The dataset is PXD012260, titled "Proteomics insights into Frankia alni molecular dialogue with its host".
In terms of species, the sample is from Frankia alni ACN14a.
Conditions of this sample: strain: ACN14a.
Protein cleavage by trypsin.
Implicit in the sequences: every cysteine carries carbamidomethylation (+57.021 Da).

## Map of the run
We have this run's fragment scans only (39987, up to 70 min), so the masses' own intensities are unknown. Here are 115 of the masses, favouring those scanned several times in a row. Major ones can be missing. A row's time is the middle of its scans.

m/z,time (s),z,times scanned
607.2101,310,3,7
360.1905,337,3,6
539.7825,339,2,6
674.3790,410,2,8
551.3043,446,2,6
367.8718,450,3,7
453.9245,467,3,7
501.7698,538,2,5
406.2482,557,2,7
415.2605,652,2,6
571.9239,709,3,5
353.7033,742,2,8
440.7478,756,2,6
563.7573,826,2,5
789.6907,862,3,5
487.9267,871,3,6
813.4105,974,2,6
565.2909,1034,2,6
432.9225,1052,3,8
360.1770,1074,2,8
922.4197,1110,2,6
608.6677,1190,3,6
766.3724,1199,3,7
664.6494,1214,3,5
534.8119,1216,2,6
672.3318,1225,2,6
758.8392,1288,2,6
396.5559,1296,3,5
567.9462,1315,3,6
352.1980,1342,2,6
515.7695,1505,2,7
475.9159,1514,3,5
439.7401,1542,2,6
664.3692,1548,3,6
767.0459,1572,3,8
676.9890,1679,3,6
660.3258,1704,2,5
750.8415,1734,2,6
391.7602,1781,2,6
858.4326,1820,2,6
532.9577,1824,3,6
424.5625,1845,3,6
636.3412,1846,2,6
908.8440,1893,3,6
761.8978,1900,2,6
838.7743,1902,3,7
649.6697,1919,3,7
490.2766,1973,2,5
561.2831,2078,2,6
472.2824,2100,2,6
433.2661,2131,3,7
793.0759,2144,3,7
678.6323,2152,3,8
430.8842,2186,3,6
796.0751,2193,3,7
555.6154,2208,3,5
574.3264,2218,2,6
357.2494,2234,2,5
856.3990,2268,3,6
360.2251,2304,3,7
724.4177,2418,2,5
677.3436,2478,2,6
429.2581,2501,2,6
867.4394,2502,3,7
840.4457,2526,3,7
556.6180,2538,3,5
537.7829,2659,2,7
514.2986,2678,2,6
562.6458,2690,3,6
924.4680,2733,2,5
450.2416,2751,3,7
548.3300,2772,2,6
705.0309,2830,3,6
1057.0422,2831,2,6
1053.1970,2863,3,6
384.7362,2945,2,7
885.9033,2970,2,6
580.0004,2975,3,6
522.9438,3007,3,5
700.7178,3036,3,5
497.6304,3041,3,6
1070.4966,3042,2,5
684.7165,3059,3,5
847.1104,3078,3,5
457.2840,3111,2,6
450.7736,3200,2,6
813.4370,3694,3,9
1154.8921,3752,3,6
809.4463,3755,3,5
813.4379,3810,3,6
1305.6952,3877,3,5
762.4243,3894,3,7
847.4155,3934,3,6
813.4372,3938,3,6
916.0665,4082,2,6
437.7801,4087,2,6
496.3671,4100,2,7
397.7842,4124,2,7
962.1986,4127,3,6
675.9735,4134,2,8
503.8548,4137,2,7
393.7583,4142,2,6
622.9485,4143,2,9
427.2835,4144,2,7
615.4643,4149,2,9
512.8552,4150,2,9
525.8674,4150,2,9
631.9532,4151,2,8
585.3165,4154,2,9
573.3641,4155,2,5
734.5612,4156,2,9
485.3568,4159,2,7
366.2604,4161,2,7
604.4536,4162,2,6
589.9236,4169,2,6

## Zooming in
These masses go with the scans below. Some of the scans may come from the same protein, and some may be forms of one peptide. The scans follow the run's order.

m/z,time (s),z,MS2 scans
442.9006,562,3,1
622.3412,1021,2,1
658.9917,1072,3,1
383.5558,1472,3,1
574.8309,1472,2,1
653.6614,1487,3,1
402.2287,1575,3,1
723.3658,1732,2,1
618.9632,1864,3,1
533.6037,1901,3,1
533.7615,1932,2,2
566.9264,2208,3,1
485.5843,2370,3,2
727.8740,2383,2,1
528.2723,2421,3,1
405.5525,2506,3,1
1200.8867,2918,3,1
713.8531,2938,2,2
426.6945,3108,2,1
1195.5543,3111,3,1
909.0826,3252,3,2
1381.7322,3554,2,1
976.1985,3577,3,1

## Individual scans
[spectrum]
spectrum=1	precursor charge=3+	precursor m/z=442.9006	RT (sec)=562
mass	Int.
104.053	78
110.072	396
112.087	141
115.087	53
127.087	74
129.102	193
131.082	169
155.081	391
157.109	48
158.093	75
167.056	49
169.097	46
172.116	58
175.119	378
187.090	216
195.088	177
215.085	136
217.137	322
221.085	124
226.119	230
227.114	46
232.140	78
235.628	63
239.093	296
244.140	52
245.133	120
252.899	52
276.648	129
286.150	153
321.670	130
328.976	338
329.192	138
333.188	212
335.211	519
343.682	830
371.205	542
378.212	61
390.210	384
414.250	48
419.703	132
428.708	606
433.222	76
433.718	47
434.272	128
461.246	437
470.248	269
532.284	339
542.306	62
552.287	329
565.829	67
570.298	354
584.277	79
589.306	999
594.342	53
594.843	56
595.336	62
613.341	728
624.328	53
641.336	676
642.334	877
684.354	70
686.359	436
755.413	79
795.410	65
Fragment matches: 175.119 y1 +R, 333.188 y3 +SA, 390.210 y4 +G, 461.246 y5 +A, 532.284 y6 +A, 589.306 y7 +G, 686.359 y8 +P, 343.682 y8++, 244.140 b2 +SR, 570.298 b6, 641.336 b7 +A, 795.410 b9 +PG, 157.109 y1-H2O, 158.093 y1-NH3, 286.150 y7-H2O++, 227.114 b2-NH3, 552.287 b6-H2O, 276.648 b6-H2O++, 542.306 a6, 613.341 a7, 127.087 int PG-CO, 155.081 int PG, 169.097 int PA, 226.119 int APG, 112.087 imm R-NH3
Ranked matches:
#1 SRPAASAPGAAGSAR: 0.99

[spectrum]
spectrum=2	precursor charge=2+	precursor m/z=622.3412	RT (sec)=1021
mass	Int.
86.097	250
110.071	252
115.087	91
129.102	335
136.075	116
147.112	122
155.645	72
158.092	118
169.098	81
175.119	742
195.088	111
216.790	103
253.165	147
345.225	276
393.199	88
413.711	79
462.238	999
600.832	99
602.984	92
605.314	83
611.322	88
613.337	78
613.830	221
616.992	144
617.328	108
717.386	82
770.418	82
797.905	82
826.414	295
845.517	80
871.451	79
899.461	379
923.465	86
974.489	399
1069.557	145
Fragment matches: 175.119 y1 +R, 345.225 y3 +VA, 717.386 y7, 974.489 y10 +AGE, 770.418 b8, 899.461 b9 +E, 1069.557 b11 +VA, 158.092 y1-NH3, 253.165 b2-NH3, 611.322 b6-NH3, 613.337 p-H2O++, 613.830 p-NH3++, 86.097 imm L/I
Ranked matches:
#1 LRAGETAAEVAR: 0.90

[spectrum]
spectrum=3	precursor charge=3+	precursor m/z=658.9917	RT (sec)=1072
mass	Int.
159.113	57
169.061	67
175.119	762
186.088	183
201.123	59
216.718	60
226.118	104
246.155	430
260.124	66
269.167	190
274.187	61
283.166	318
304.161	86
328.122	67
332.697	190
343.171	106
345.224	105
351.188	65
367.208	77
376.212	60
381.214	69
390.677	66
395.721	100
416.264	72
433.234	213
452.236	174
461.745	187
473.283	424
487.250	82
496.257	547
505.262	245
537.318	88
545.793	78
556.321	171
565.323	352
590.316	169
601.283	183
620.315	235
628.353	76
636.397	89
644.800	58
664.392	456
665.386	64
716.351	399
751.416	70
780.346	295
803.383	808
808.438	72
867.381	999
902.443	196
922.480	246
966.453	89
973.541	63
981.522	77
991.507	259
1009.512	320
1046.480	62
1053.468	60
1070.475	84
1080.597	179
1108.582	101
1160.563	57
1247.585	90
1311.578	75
Fragment matches: 175.119 y1 +R, 246.155 y2 +A, 345.224 y3 +V, 416.264 y4 +A, 473.283 y5 +G, 620.315 y6 +M[Oxidation], 780.346 y7 +C, 390.677 y7++, 867.381 y8 +S, 966.453 y9 +V, 1053.468 y10 +S, 1311.578 y14, 351.188 b3 +RGH, 452.236 b4 +T, 565.323 b5 +L, 283.166 b5++, 664.392 b6 +V, 332.697 b6++, 751.416 b7 +S, 376.212 b7++, 808.438 b8 +G, 433.234 b9++ +G, 922.480 b10 +G, 461.745 b10++, 1009.512 b11 +S, 505.262 b11++, 1108.582 b12 +V, 556.321 y6-CH4SO, 716.351 y7-CH4SO, 803.383 y8-CH4SO, 902.443 y9-CH4SO, 367.208 b7-H2O++, 395.721 b8-H2O++, 991.507 b11-H2O, 496.257 b11-H2O++, 545.793 b12-H2O++, 981.522 a11
Ranked matches:
#1 RGHTLVSGGGSVSCM[Oxidation]GAVAR: 0.99

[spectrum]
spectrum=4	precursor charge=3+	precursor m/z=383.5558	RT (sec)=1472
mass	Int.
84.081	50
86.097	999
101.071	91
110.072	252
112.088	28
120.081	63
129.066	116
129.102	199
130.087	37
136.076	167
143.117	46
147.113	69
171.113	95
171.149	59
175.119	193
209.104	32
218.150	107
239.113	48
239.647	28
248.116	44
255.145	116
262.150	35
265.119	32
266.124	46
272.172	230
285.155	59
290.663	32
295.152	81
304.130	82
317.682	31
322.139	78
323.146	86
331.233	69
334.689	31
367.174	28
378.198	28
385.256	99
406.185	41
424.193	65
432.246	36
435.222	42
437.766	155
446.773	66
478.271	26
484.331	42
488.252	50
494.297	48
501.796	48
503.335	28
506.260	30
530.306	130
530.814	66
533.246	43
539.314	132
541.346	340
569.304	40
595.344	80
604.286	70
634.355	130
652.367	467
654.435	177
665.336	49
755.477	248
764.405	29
Fragment matches: 175.119 y1 +R, 272.172 y2 +P, 385.256 y3 +I, 541.346 y5 +GV, 654.435 y6 +I, 755.477 y7 +T, 446.773 y8++ +H, 539.314 y11++ +GGA, 129.066 b2 +AG, 248.116 b6++, 665.336 b8 +IG, 764.405 b9 +V, 255.145 y2-NH3, 437.766 y8-H2O++, 501.796 y10-H2O++, 530.306 y11-H2O++, 239.113 b4-H2O, 101.071 a2, 143.117 int IG-CO, 171.113 int IG, 209.104 int AH, 266.124 int GAH, 323.146 int GGAH, 367.174 int GAHT, 86.097 imm L/I, 110.072 imm H, 112.088 imm R-NH3
Ranked matches:
#1 AGGAHTIGVIPR: 0.99

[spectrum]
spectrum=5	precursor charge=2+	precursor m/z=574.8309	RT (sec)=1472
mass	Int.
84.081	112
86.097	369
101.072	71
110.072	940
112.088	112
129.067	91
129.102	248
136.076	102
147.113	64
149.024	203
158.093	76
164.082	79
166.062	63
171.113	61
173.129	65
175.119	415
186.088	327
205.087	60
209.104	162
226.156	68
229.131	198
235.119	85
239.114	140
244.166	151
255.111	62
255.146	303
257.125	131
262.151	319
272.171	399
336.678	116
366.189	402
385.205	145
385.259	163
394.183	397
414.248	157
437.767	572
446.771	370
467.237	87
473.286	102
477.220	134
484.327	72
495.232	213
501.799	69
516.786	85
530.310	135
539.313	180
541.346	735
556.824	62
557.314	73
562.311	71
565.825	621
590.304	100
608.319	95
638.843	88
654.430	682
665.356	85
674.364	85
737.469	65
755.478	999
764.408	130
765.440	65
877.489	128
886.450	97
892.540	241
Same neutral mass as scan 4, at another charge and at about the same time. Shared peaks include that scan's y1, y2, y3, y5, y6, y7, y8++ and y11++.
Fragment matches: 175.119 y1 +R, 272.171 y2 +P, 385.259 y3 +I, 484.327 y4 +V, 541.346 y5 +G, 654.430 y6 +I, 755.478 y7 +T, 892.540 y8 +H, 446.771 y8++, 539.313 y11++ +GGA, 129.067 b2 +AG, 186.088 b3 +G, 257.125 b4 +A, 394.183 b5 +H, 495.232 b6 +T, 608.319 b7 +I, 764.408 b9 +GV, 877.489 b10 +I, 255.146 y2-NH3, 737.469 y7-H2O, 437.767 y8-H2O++, 473.286 y9-H2O++, 501.799 y10-H2O++, 530.310 y11-H2O++, 239.114 b4-H2O, 477.220 b6-H2O, 590.304 b7-H2O, 101.072 a2, 158.093 a3, 229.131 a4, 366.189 a5, 467.237 a6, 565.825 p-H2O++, 171.113 int IG, 209.104 int AH, 86.097 imm L/I, 110.072 imm H, 112.088 imm R-NH3
Ranked matches:
#1 AGGAHTIGVIPR: 0.99

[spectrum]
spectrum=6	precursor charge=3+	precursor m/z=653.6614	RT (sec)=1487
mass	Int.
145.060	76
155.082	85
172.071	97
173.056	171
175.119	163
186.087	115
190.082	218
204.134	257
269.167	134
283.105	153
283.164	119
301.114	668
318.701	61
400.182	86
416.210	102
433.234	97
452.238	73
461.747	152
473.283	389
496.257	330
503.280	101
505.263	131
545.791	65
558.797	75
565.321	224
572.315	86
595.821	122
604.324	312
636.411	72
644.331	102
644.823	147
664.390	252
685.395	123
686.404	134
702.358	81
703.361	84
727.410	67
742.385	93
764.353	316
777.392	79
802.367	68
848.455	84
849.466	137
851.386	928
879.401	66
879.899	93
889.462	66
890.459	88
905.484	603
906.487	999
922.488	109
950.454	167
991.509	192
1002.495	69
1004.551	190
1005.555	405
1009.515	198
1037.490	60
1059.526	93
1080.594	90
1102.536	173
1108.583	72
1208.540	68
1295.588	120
Relative to scan 3, the neutral mass is about 15.99 Da lighter. The peaks in common include that scan's b9++, b10, b10++, b11, b11++, b12, y1 and y5. Shifted by that mass: scan 3's y6 to 604.324, y7 to 764.353, y8 to 851.386, y9 to 950.454, y10 to 1037.490.
Fragment matches: 175.119 y1 +R, 473.283 y5, 604.324 y6 +M, 764.353 y7 +C, 851.386 y8 +S, 950.454 y9 +V, 1037.490 y10 +S, 1208.540 y13 +GGG, 1295.588 y14 +S, 452.238 b4, 565.321 b5 +L, 283.164 b5++, 664.390 b6 +V, 433.234 b9++ +SGG, 922.488 b10 +G, 461.747 b10++, 1009.515 b11 +S, 505.263 b11++, 1108.583 b12 +V, 991.509 b11-H2O, 496.257 b11-H2O++, 545.791 b12-H2O++, 1080.594 a12, 172.071 int GGG
Ranked matches:
#1 RGHTLVSGGGSVSCMGAVAR: 0.99
Looks chimeric with: DGQVGYLRPDGK, 2+, precursor 652.83. Ions: 173.056 b2, 204.134 y2, 301.114 b3, 400.182 b4, 572.315 y5, 685.395 y6, 905.484 y8, 1004.551 y9

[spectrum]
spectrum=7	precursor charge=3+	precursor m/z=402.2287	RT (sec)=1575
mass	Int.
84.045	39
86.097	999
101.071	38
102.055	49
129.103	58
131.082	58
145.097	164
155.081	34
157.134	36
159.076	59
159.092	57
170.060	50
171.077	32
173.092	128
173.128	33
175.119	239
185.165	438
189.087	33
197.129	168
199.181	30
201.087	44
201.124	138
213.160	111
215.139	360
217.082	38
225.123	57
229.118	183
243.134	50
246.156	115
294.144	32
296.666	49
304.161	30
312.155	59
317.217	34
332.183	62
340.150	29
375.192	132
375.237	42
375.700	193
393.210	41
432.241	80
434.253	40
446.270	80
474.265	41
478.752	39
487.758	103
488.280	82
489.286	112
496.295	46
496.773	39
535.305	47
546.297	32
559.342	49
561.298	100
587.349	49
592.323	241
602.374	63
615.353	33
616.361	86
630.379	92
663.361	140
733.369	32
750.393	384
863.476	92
Fragment matches: 175.119 y1 +R, 434.253 y3 +MK, 535.305 y4 +T, 592.323 y5 +G, 296.666 y5++, 663.361 y6 +A, 332.183 y6++, 750.393 y7 +S, 375.700 y7++, 863.476 y8 +L, 432.241 y8++, 546.297 y10++ +VE, 213.160 b2 +IV, 733.369 y7-NH3, 487.758 y9-H2O++, 185.165 a2, 131.082 int SA-CO, 159.076 int SA, 173.128 int LS-CO, 201.124 int LS, 215.139 int EL-CO, 225.123 int EL-H2O, 229.118 int VE, 243.134 int EL, 84.045 imm E-H2O, 86.097 imm L/I, 102.055 imm E
Ranked matches:
#1 IVELSAGTMKR: 0.99

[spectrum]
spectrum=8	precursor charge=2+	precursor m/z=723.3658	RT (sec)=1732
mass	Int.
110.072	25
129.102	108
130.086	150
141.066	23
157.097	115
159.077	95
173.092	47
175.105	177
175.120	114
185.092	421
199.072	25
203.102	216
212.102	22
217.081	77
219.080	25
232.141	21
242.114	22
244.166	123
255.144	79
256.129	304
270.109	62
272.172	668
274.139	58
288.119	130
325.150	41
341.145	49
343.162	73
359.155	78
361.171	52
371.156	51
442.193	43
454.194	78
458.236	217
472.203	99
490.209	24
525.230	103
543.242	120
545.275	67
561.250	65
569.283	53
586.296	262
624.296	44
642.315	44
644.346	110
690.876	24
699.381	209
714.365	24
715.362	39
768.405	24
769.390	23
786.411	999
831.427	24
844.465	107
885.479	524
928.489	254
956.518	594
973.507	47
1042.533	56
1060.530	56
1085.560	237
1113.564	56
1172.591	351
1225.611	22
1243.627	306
Fragment matches: 175.120 y1 +R, 272.172 y2 +P, 458.236 y4 +GE, 586.296 y5 +Q, 699.381 y6 +L, 786.411 y7 +S, 885.479 y8 +V, 956.518 y9 +A, 1085.560 y10 +E, 1172.591 y11 +S, 1243.627 y12 +A, 203.102 b2 +TT, 274.139 b3 +A, 361.171 b4 +S, 490.209 b5 +E, 561.250 b6 +A, 255.144 y2-NH3, 768.405 y7-H2O, 769.390 y7-NH3, 1225.611 y12-H2O, 185.092 b2-H2O, 256.129 b3-H2O, 343.162 b4-H2O, 472.203 b5-H2O, 543.242 b6-H2O, 642.315 b7-H2O, 175.105 a2, 714.365 p-H2O++, 141.066 int AS-H2O, 159.077 int AS, 173.092 int TA, 199.072 int SE-H2O, 217.081 int SE, 270.109 int ASE-H2O, 288.119 int ASE, 359.155 int ASEA
Ranked matches:
#1 TTASEAVSLQGEPR: 0.99

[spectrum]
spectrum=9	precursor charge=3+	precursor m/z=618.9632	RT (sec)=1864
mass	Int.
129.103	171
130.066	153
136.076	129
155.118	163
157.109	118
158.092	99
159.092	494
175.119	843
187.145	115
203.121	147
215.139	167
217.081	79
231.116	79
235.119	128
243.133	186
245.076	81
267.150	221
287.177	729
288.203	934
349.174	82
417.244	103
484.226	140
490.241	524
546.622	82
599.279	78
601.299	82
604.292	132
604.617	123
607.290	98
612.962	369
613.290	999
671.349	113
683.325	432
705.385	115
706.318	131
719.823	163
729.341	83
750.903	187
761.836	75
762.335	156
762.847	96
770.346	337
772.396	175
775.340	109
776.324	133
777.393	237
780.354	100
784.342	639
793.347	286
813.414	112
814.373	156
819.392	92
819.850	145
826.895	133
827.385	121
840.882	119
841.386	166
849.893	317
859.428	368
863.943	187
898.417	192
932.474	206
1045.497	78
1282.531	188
Fragment matches: 175.119 y1 +R, 288.203 y2 +L, 417.244 y3 +E, 287.177 y4++ +R, 683.325 y11++, 814.373 y13++ +FD, 849.893 y14++ +A, 490.241 b4, 706.318 b6 +ES, 793.347 b7 +S, 1282.531 b11, 719.823 b12++ +R, 784.342 b13++ +E, 840.882 b14++ +L, 157.109 y1-H2O, 158.092 y1-NH3, 671.349 y5-NH3, 772.396 y6-NH3, 859.428 y7-NH3, 775.340 b7-H2O, 776.324 b7-NH3, 612.962 p-H2O+++, 613.290 p-NH3+++, 215.139 int EL-CO, 217.081 int ES, 243.133 int EL, 245.076 int DE, 159.092 imm W, 841.386 b14++ M+1
Ranked matches:
#1 RAFDESSWSTDRELR: 0.99

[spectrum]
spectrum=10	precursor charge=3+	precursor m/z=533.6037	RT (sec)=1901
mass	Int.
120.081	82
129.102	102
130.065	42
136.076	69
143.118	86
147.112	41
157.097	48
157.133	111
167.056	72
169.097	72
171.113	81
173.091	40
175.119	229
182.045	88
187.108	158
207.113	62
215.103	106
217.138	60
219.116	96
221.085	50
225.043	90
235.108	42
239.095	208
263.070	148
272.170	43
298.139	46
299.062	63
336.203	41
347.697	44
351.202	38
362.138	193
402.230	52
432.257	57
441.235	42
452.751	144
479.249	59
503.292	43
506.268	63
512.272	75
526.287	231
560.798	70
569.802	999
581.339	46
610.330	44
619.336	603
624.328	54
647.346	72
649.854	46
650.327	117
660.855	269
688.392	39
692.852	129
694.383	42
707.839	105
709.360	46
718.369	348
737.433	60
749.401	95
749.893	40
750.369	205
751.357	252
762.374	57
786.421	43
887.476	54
Fragment matches: 175.119 y1 +R, 402.230 y8++, 452.751 y9++ +T, 526.287 y10++ +F, 569.802 y11++ +S, 619.336 y12++ +V, 692.852 y13++ +M[Oxidation], 750.369 y14++ +D, 215.103 b2 +VD, 362.138 b3 +M[Oxidation], 786.421 y8-NH3, 887.476 y9-NH3, 560.798 y11-H2O++, 610.330 y12-H2O++, 660.855 y13-CH4SO++, 718.369 y14-CH4SO++, 298.139 b3-CH4SO, 187.108 a2, 512.272 p-CH4SO+++, 143.118 int GI-CO, 171.113 int GI, 207.113 int SF-CO, 235.108 int SF, 263.070 int DM[Oxidation], 120.081 imm F
Ranked matches:
#1 VDM[Oxidation]VSFTGSTGIGRR: 0.99

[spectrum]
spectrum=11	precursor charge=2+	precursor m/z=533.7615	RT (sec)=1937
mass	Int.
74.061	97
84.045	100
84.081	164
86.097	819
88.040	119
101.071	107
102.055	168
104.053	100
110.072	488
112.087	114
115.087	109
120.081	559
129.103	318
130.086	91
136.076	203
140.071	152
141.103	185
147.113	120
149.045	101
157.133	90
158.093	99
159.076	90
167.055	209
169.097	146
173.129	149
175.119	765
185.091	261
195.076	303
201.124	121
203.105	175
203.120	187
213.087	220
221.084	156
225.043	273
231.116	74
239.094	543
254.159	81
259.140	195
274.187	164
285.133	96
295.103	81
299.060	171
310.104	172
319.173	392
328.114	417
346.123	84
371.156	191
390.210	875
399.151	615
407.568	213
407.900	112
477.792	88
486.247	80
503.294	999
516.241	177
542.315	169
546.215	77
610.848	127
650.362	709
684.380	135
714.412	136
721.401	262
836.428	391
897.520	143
Fragment matches: 175.119 y1 +R, 319.173 y3 +GS, 390.210 y4 +A, 503.294 y5 +L, 650.362 y6 +F, 721.401 y7 +A, 836.428 y8 +D, 346.123 b3 +ETD, 158.093 y1-NH3, 213.087 b2-H2O, 328.114 b3-H2O, 399.151 b4-H2O, 546.215 b5-H2O, 102.055 a1, 203.105 a2, 74.061 imm T, 84.045 imm E-H2O, 86.097 imm L/I, 88.040 imm D, 112.087 imm R-NH3, 120.081 imm F
Ranked matches:
#1 ETDAFLAGSR: 0.99

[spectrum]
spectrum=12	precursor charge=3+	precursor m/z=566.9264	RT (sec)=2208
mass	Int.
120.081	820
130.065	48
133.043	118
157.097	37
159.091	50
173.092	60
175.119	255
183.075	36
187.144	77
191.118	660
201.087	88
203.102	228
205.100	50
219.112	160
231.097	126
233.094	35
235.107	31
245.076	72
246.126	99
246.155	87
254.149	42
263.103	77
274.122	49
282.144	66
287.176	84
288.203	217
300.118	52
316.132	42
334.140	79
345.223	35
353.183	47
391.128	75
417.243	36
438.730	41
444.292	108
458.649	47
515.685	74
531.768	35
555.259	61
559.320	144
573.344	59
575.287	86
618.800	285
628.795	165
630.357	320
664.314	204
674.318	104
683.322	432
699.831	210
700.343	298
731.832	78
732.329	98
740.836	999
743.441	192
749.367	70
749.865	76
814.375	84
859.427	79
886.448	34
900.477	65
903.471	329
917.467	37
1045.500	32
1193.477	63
Compared with scan 9, this peptide measures about 156.11 Da lighter. Recurring here: scan 9's y1, y2, y3, y4++, y11++ and y13++. Shifted by that mass: scan 9's b4 to 334.140 (b3 here).
Fragment matches: 175.119 y1 +R, 288.203 y2 +L, 417.243 y3 +E, 573.344 y4 +R, 287.176 y4++, 438.730 y7++ +STD, 531.768 y8++ +W, 575.287 y9++ +S, 618.800 y10++ +S, 683.322 y11++ +E, 740.836 y12++ +D, 814.375 y13++ +F, 219.112 b2 +AF, 334.140 b3 +D, 859.427 y7-NH3, 1045.500 y8-NH3, 674.318 y11-H2O++, 731.832 y12-H2O++, 732.329 y12-NH3++, 316.132 b3-H2O, 191.118 a2, 235.107 int FD-CO, 245.076 int DE, 263.103 int FD, 120.081 imm F, 159.091 imm W
Ranked matches:
#1 AFDESSWSTDRELR: 0.99
Looks chimeric with: TECLADVVAR, 2+, precursor 567.28. Ions: 231.097 b2, 246.155 y2, 345.223 y3, 391.128 b3, 444.292 y4, 559.320 y5, 630.357 y6, 743.441 y7, 903.471 y8

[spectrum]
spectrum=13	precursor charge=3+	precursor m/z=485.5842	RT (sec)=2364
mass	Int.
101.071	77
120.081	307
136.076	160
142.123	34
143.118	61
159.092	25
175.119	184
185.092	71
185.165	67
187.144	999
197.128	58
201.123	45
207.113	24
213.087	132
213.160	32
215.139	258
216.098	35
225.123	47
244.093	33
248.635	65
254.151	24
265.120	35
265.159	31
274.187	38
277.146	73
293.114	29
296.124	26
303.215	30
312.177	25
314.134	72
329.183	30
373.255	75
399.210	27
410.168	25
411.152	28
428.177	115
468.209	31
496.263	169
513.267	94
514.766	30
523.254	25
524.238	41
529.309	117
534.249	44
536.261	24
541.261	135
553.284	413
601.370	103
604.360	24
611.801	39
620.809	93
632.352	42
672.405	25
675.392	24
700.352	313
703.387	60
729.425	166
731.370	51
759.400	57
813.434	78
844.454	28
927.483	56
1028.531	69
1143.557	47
Fragment matches: 175.119 y1 +R, 312.177 y2 +H, 399.210 y3 +S, 496.263 y4 +P, 248.635 y4++, 553.284 y5 +G, 277.146 y5++, 700.352 y6 +F, 813.434 y7 +L, 927.483 y8 +N, 1028.531 y9 +T, 514.766 y9++, 620.809 y11++ +PD, 215.139 b2 +TL, 536.261 y5-NH3, 611.801 y11-H2O++, 197.128 b2-H2O, 187.144 a2, 185.092 int PS, 213.087 int PD, 216.098 int TN, 296.124 int PDT-H2O, 314.134 int PDT, 329.183 int TNL, 428.177 int PDTN, 541.261 int PDTNL, 120.081 imm F
Ranked matches:
#1 TLPDTNLFGPSHR: 0.99
Looks chimeric with: ELGADIVVR, 2+, precursor 486.28. Ions: 274.187 y2, 373.255 y3, 601.370 y5, 672.405 y6, 729.425 y7

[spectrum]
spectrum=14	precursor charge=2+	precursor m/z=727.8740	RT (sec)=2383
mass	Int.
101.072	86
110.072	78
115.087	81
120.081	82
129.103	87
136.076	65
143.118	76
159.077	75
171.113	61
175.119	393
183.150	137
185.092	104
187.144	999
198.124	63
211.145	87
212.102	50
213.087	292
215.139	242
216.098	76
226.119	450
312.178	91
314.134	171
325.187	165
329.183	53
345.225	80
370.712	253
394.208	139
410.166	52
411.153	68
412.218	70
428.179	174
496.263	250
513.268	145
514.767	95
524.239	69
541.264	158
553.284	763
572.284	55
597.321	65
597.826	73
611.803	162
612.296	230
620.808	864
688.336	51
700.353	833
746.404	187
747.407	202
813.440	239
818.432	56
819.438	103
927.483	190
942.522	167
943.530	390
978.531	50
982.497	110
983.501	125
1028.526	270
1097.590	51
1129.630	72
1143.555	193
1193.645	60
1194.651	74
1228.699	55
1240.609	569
The same neutral mass as scan 13, in a different charge state and at about the same time. Shared peaks include scan 13's y4, y5, y6, y7, y8, y9, y9++ and y11++.
Fragment matches: 175.119 y1 +R, 312.178 y2 +H, 496.263 y4 +PS, 553.284 y5 +G, 700.353 y6 +F, 813.440 y7 +L, 927.483 y8 +N, 1028.526 y9 +T, 514.767 y9++, 572.284 y10++ +D, 1240.609 y11 +P, 620.808 y11++, 215.139 b2 +TL, 611.803 y11-H2O++, 612.296 y11-NH3++, 187.144 a2, 183.150 int LP-CO, 185.092 int PS, 211.145 int LP, 213.087 int PD, 216.098 int TN, 314.134 int PDT, 329.183 int TNL, 428.179 int PDTN, 541.264 int PDTNL, 110.072 imm H, 120.081 imm F
Ranked matches:
#1 TLPDTNLFGPSHR: 0.99

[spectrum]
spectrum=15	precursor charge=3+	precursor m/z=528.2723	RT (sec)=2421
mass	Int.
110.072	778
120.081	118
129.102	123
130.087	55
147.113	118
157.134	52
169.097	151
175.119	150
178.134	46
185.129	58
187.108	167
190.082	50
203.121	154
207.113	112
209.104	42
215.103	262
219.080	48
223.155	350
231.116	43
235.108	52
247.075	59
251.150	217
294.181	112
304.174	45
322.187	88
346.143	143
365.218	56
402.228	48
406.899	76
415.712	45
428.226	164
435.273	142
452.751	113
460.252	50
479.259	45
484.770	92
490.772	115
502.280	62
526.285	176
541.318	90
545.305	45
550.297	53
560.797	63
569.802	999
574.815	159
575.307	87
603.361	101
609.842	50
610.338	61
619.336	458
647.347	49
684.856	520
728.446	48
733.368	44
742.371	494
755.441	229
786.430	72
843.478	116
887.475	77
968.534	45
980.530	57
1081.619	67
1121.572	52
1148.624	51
Against scan 10, this peptide measures about 15.99 Da lighter. Shared peaks include scan 10's b2, y1, y8++, y9++, y10++, y11++ and y12++. Moved by the same mass, divided by the ion's charge: that scan's b3 to 346.143, y13++ to 684.856, y14++ to 742.371.
Fragment matches: 175.119 y1 +R, 402.228 y8++, 452.751 y9++ +T, 526.285 y10++ +F, 569.802 y11++ +S, 619.336 y12++ +V, 684.856 y13++ +M, 742.371 y14++ +D, 215.103 b2 +VD, 346.143 b3 +M, 541.318 y5-NH3, 887.475 y9-NH3, 1121.572 y11-NH3, 560.797 y11-H2O++, 733.368 y14-H2O++, 187.108 a2, 203.121 int MV-CO, 207.113 int SF-CO, 219.080 int DM-CO, 231.116 int MV, 235.108 int SF, 247.075 int DM, 120.081 imm F
Ranked matches:
#1 VDMVSFTGSTGIGRR: 0.99
Looks chimeric with: HIALPAHDLLHAFK, 3+, precursor 528.30. Ions: 147.113 y1, 251.150 b2, 294.181 y2, 322.187 b3, 365.218 y3, 435.273 b4, 502.280 y4, 603.361 b6, 728.446 y6, 843.478 y7, 968.534 b9, 980.530 y8, 1081.619 b10, 1148.624 y10

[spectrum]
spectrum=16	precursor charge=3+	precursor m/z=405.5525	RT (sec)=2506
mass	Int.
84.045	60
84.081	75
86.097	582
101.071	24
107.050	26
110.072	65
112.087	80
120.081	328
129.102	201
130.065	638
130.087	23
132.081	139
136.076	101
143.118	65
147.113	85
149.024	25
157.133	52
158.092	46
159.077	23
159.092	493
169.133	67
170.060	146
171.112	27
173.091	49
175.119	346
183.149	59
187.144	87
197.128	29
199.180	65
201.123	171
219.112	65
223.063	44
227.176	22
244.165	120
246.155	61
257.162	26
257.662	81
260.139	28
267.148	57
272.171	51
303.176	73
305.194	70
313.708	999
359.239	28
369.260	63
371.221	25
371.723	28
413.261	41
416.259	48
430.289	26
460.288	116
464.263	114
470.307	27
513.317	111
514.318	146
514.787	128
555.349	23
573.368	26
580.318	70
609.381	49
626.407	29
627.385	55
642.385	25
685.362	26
Fragment matches: 175.119 y1 +R, 430.289 y3 +VR, 626.407 y5 +PV, 313.708 y5++, 371.221 y6++ +D, 464.263 y7++ +W, 514.787 y8++ +T, 158.092 y1-NH3, 413.261 y3-NH3, 609.381 y5-NH3, 305.194 y5-NH3++, 260.139 a2, 112.087 imm R-NH3, 159.092 imm W
Ranked matches:
#1 WTWDPVVRR: 0.99

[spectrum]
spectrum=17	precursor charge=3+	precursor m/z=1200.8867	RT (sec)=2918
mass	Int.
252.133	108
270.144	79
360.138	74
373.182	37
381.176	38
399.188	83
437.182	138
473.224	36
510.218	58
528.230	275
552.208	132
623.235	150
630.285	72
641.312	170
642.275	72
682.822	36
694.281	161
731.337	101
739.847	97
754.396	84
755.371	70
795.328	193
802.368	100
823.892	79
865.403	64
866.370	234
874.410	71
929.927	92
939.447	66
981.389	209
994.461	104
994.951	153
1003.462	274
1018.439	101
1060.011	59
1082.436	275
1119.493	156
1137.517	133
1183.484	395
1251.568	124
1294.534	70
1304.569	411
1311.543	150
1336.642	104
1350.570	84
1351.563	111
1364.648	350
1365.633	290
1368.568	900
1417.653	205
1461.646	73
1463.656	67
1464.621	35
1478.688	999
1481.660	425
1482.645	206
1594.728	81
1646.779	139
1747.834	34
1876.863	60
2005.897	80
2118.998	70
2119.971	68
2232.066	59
Fragment matches: 437.182 y3 +M[Oxidation]DR, 552.208 y4 +D, 623.235 y5 +A, 694.281 y6 +A, 795.328 y7 +T, 866.370 y8 +A, 981.389 y9 +D, 1082.436 y10 +T, 1183.484 y11 +T, 1311.543 y12 +Q, 1368.568 y13 +G, 1481.660 y14 +L, 1594.728 y15 +I, 1137.517 b11, 1251.568 b12 +N, 1364.648 b13 +I, 682.822 b13++, 1478.688 b14 +N, 739.847 b14++, 1646.779 b16 +PA, 823.892 b16++, 1747.834 b17 +T, 874.410 b17++, 1876.863 b18 +E, 2005.897 b19 +E, 1003.462 b19++, 2118.998 b20 +I, 1060.011 b20++, 2232.066 b21 +L, 373.182 y3-CH4SO, 630.285 y6-CH4SO, 802.368 y8-CH4SO, 1018.439 y10-CH4SO, 1294.534 y12-NH3, 1304.569 y13-CH4SO, 1350.570 y13-H2O, 1351.563 y13-NH3, 1417.653 y14-CH4SO, 1463.656 y14-H2O, 1464.621 y14-NH3, 1119.493 b11-H2O, 1461.646 b14-NH3, 731.337 b14-NH3++, 865.403 b17-H2O++, 929.927 b18-H2O++, 994.461 b19-H2O++, 994.951 b19-NH3++, 1336.642 a13, 252.133 int PAT-H2O, 270.144 int PAT, 360.138 int TEE, 399.188 int PATE, 473.224 int TEEI, 528.230 int PATEE, 641.312 int PATEEI
Ranked matches:
#1 LGESATGSRYDNINPATEEILGQTTDATAADM[Oxidation]DR at M+1: 0.99

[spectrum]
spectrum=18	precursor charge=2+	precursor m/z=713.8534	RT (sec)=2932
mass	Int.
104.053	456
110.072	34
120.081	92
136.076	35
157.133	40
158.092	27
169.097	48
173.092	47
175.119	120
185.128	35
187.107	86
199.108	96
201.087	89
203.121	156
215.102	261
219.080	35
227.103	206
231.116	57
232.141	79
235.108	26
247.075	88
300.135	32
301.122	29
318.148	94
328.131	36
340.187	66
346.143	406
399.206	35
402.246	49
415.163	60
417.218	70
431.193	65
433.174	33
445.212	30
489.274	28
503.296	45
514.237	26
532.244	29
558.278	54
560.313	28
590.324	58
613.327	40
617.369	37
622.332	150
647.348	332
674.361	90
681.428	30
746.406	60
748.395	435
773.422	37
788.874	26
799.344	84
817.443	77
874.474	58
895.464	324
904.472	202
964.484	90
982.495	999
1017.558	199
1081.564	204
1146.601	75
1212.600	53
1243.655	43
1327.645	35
Against scan 15, the neutral mass is about 156.10 Da lighter. Shared peaks include that scan's b2, b3 and y1.
Fragment matches: 175.119 y1 +R, 232.141 y2 +G, 402.246 y4 +GI, 503.296 y5 +T, 590.324 y6 +S, 647.348 y7 +G, 748.395 y8 +T, 895.464 y9 +F, 982.495 y10 +S, 1081.564 y11 +V, 1212.600 y12 +M, 215.102 b2 +VD, 346.143 b3 +M, 445.212 b4 +V, 532.244 b5 +S, 158.092 y1-NH3, 964.484 y10-H2O, 328.131 b3-H2O, 514.237 b5-H2O, 187.107 a2, 318.148 a3, 417.218 a4, 203.121 int MV-CO, 219.080 int DM-CO, 231.116 int MV, 235.108 int SF, 247.075 int DM, 433.174 int DMVS, 104.053 imm M, 120.081 imm F
Ranked matches:
#1 VDMVSFTGSTGIGR: 0.99

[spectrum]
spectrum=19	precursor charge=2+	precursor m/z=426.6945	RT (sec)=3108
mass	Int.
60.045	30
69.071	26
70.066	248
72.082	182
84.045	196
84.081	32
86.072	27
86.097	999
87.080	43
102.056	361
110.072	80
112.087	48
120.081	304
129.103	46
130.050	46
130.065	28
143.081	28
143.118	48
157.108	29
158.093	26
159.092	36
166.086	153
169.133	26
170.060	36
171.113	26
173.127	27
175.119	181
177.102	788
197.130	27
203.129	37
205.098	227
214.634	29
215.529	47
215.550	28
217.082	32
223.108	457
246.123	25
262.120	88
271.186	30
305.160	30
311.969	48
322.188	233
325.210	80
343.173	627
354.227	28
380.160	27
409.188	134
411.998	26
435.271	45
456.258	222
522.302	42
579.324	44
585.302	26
Fragment matches: 175.119 y1 +R, 322.188 y2 +F, 217.082 b2 +TD, 157.108 y1-H2O, 158.093 y1-NH3, 305.160 y2-NH3, 84.045 imm E-H2O, 102.056 imm E, 112.087 imm R-NH3, 120.081 imm F
Ranked matches:
#1 TDGEQFR: 0.90

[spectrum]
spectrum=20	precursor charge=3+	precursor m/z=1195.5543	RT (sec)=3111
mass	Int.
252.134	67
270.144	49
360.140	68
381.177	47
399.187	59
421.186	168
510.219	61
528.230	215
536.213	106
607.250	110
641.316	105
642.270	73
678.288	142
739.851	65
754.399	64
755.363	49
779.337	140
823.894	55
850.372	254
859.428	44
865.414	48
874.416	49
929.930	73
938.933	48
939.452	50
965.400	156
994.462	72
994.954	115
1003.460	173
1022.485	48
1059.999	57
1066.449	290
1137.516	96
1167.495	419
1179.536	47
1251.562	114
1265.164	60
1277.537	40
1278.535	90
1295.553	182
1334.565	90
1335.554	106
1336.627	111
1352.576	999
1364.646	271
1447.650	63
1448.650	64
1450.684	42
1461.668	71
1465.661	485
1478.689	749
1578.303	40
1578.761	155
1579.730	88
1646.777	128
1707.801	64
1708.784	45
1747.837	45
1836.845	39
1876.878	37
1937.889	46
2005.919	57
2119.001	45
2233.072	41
Fragment matches: 421.186 y3 +MDR, 536.213 y4 +D, 607.250 y5 +A, 678.288 y6 +A, 779.337 y7 +T, 850.372 y8 +A, 965.400 y9 +D, 1066.449 y10 +T, 1167.495 y11 +T, 1295.553 y12 +Q, 1352.576 y13 +G, 1465.661 y14 +L, 1578.761 y15 +I, 1707.801 y16 +E, 1836.845 y17 +E, 1937.889 y18 +T, 859.428 b9, 1022.485 b10 +Y, 1137.516 b11 +D, 1251.562 b12 +N, 1364.646 b13 +I, 1478.689 b14 +N, 739.851 b14++, 1646.777 b16 +PA, 823.894 b16++, 1747.837 b17 +T, 874.416 b17++, 1876.878 b18 +E, 938.933 b18++, 2005.919 b19 +E, 1003.460 b19++, 2119.001 b20 +I, 1059.999 b20++, 1277.537 y12-H2O, 1278.535 y12-NH3, 1334.565 y13-H2O, 1335.554 y13-NH3, 1447.650 y14-H2O, 1461.668 b14-NH3, 865.414 b17-H2O++, 929.930 b18-H2O++, 994.462 b19-H2O++, 994.954 b19-NH3++, 252.134 int PAT-H2O, 270.144 int PAT, 360.140 int TEE, 399.187 int PATE, 528.230 int PATEE, 641.316 int PATEEI, 1448.650 y14-H2O M+1
Ranked matches:
#1 LGESATGSRYDNINPATEEILGQTTDATAADMDR at M+1: 0.99

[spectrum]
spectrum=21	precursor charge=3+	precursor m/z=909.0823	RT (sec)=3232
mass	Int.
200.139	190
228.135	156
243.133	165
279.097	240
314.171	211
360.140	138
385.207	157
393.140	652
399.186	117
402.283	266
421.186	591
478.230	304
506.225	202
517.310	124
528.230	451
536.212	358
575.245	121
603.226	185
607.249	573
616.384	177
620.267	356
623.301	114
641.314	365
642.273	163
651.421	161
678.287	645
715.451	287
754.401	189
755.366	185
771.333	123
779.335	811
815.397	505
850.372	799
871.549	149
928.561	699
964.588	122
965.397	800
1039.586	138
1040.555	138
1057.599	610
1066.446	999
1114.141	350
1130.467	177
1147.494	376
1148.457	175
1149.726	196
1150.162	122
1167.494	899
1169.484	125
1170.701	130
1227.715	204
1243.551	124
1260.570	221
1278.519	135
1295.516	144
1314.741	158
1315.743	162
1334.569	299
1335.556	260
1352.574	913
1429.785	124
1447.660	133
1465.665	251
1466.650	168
Fragment matches: 421.186 y3 +MDR, 536.212 y4 +D, 607.249 y5 +A, 678.287 y6 +A, 779.335 y7 +T, 850.372 y8 +A, 965.397 y9 +D, 1066.446 y10 +T, 1167.494 y11 +T, 1352.574 y13 +GQ, 1465.665 y14 +L, 279.097 b2 +YD, 393.140 b3 +N, 506.225 b4 +I, 620.267 b5 +N, 1147.494 b10, 1260.570 b11 +I, 575.245 y11-H2O++, 1278.519 y12-NH3, 1334.569 y13-H2O, 1335.556 y13-NH3, 771.333 b7-NH3, 1130.467 b10-NH3, 1243.551 b11-NH3, 478.230 a4, 200.139 int NI-CO, 228.135 int NI, 243.133 int EI, 360.140 int TEE, 399.186 int PATE, 528.230 int PATEE, 641.314 int PATEEI
Ranked matches:
#1 YDNINPATEEILGQTTDATAADMDR: 0.99
Looks chimeric with: LALEAPIKQIAFNSGLEGGVVVDKVR, 3+, precursor 908.52. Ions: 402.283 y3, 517.310 y4, 928.561 y9, 964.588 b9, 1057.599 y10, 1314.741 y13

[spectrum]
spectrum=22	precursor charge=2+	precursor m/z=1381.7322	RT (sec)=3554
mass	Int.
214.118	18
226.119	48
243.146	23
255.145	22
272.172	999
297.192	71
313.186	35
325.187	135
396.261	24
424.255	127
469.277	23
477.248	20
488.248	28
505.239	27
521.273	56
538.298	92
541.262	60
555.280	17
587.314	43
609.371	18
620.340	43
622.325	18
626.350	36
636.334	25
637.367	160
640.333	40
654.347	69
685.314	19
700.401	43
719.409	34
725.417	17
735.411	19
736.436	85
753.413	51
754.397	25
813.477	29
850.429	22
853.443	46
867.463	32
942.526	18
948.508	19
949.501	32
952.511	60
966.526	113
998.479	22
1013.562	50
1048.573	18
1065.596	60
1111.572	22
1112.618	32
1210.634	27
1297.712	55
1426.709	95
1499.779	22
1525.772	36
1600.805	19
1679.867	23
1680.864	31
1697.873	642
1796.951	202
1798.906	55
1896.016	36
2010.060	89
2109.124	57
Fragment matches: 272.172 y2 +PR, 488.248 y4 +TD, 587.314 y5 +V, 700.401 y6 +L, 813.477 y7 +L, 942.526 y8 +E, 1013.562 y9 +A, 1112.618 y10 +V, 1297.712 y12 +NA, 1499.779 y14 +SD, 1600.805 y15 +T, 1697.873 y16 +P, 1796.951 y17 +V, 1896.016 y18 +V, 948.508 y18++, 2010.060 y19 +N, 2109.124 y20 +V, 555.280 b6, 654.347 b7 +V, 753.413 b8 +V, 867.463 b9 +N, 966.526 b10 +V, 1065.596 b11 +V, 255.145 y2-NH3, 1679.867 y16-H2O, 1680.864 y16-NH3, 636.334 b7-H2O, 735.411 b8-H2O, 850.429 b9-NH3, 949.501 b10-NH3, 1048.573 b11-NH3, 626.350 a7, 725.417 a8, 214.118 int VN, 226.119 int PAG, 313.186 int VVN, 325.187 int PAGV, 424.255 int PAGVV, 538.298 int PAGVVN
Ranked matches:
#1 TDIPAGVVNVVPTSDNAVAELLVTDPR: 0.99

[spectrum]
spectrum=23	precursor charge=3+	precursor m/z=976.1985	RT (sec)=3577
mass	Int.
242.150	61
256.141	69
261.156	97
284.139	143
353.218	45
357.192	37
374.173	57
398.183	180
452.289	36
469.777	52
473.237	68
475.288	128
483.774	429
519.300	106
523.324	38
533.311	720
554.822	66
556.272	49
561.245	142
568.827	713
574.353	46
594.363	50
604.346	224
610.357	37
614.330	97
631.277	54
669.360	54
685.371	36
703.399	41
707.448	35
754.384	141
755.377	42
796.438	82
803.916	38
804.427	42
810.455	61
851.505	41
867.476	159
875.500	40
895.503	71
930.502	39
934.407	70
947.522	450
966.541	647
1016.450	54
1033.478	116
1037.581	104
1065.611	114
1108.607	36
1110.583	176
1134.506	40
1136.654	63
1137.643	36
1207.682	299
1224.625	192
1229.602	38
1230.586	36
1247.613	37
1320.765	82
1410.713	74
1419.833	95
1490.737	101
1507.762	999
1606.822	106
Fragment matches: 261.156 y2 +NK, 475.288 y4 +TI, 574.353 y5 +V, 703.399 y6 +E, 947.522 y8 +PF, 1110.583 y9 +Y, 1224.625 y10 +N, 1410.713 y11 +W, 1507.762 y12 +P, 754.384 y12++, 1606.822 y13 +V, 803.916 y13++, 1108.607 y20++, 357.192 b3 +AVW, 614.330 b5 +KE, 810.455 b7 +PV, 867.476 b8 +G, 966.541 b9 +V, 483.774 b9++, 1065.611 b10 +V, 533.311 b10++, 1136.654 b11 +A, 568.827 b11++, 1207.682 b12 +A, 604.346 b12++, 1320.765 b13 +I, 1419.833 b14 +V, 930.502 y8-NH3, 1490.737 y12-NH3, 242.150 int VAA, 284.139 int PW, 353.218 int PVGV, 374.173 int PFE, 398.183 int PWN, 452.289 int PVGVV, 473.237 int PFEV, 523.324 int PVGVVA, 561.245 int PWNY
Ranked matches:
#1 AVWKEPVGVVAAIVPWNYPFEVTINK: 0.99

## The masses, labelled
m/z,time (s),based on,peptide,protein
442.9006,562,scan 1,SRPAASAPGAAGSAR,DNA-binding protein (Q0RE00)
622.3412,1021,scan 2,LRAGETAAEVAR,DNA-binding protein (Q0RE00)
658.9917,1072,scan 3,RGHTLVSGGGSVSCM[Oxidation]GAVAR,Cytokinin riboside 5'-monophosphate phosphoribohydrolase (Q0RCV1)
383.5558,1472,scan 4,AGGAHTIGVIPR,Cytokinin riboside 5'-monophosphate phosphoribohydrolase (Q0RCV1)
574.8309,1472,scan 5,AGGAHTIGVIPR,Cytokinin riboside 5'-monophosphate phosphoribohydrolase (Q0RCV1)
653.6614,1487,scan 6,RGHTLVSGGGSVSCMGAVAR,Cytokinin riboside 5'-monophosphate phosphoribohydrolase (Q0RCV1)
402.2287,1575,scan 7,IVELSAGTMKR,Aldehyde dehydrogenase (Q0RTV7)
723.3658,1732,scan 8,TTASEAVSLQGEPR,Aldehyde dehydrogenase (Q0RTV7)
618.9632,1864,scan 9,RAFDESSWSTDRELR,Aldehyde dehydrogenase (Q0RTV7)
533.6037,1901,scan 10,VDM[Oxidation]VSFTGSTGIGRR,Aldehyde dehydrogenase (Q0RTV7)
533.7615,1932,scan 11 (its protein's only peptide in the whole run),ETDAFLAGSR,Uncharacterized protein (Q0RC06) (rests on one peptide)
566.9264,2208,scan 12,AFDESSWSTDRELR,Aldehyde dehydrogenase (Q0RTV7)
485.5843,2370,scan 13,TLPDTNLFGPSHR,Aldehyde dehydrogenase (Q0RTV7)
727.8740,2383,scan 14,TLPDTNLFGPSHR,Aldehyde dehydrogenase (Q0RTV7)
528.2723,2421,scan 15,VDMVSFTGSTGIGRR,Aldehyde dehydrogenase (Q0RTV7)
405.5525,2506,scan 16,WTWDPVVRR,DNA-binding protein (Q0RE00)
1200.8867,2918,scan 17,LGESATGSRYDNINPATEEILGQTTDATAADM[Oxidation]DR at M+1,Aldehyde dehydrogenase (Q0RTV7)
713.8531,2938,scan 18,VDMVSFTGSTGIGR,Aldehyde dehydrogenase (Q0RTV7)
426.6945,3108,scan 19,TDGEQFR,DNA-binding protein (Q0RE00)
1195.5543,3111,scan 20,LGESATGSRYDNINPATEEILGQTTDATAADMDR at M+1,Aldehyde dehydrogenase (Q0RTV7)
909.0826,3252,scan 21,YDNINPATEEILGQTTDATAADMDR,Aldehyde dehydrogenase (Q0RTV7)
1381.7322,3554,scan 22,TDIPAGVVNVVPTSDNAVAELLVTDPR,Aldehyde dehydrogenase (Q0RTV7)
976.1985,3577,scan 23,AVWKEPVGVVAAIVPWNYPFEVTINK,Aldehyde dehydrogenase (Q0RTV7)

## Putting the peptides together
- Scans 1, 2, 16 and 19: 4 peptides of DNA-binding protein (FRAAL5683, Q0RE00). These scans cover residues 25-31, 65-76, 163-171 and 446-460 of its 641 residues.
- Scans 3, 4, 5 and 6: 2 peptides of Cytokinin riboside 5'-monophosphate phosphoribohydrolase (FRAAL6099, Q0RCV1). These scans cover residues 31-50 and 54-65 of its 211 residues.
- Scans 7, 8, 9, 10, 12, 13, 14, 15, 17, 18, 20, 21, 22 and 23: 11 peptides of Aldehyde dehydrogenase (FRAAL0315, Q0RTV7). These scans cover residues 2-15, 22-55, 62-76, 137-175 and 209-261 of its 494 residues.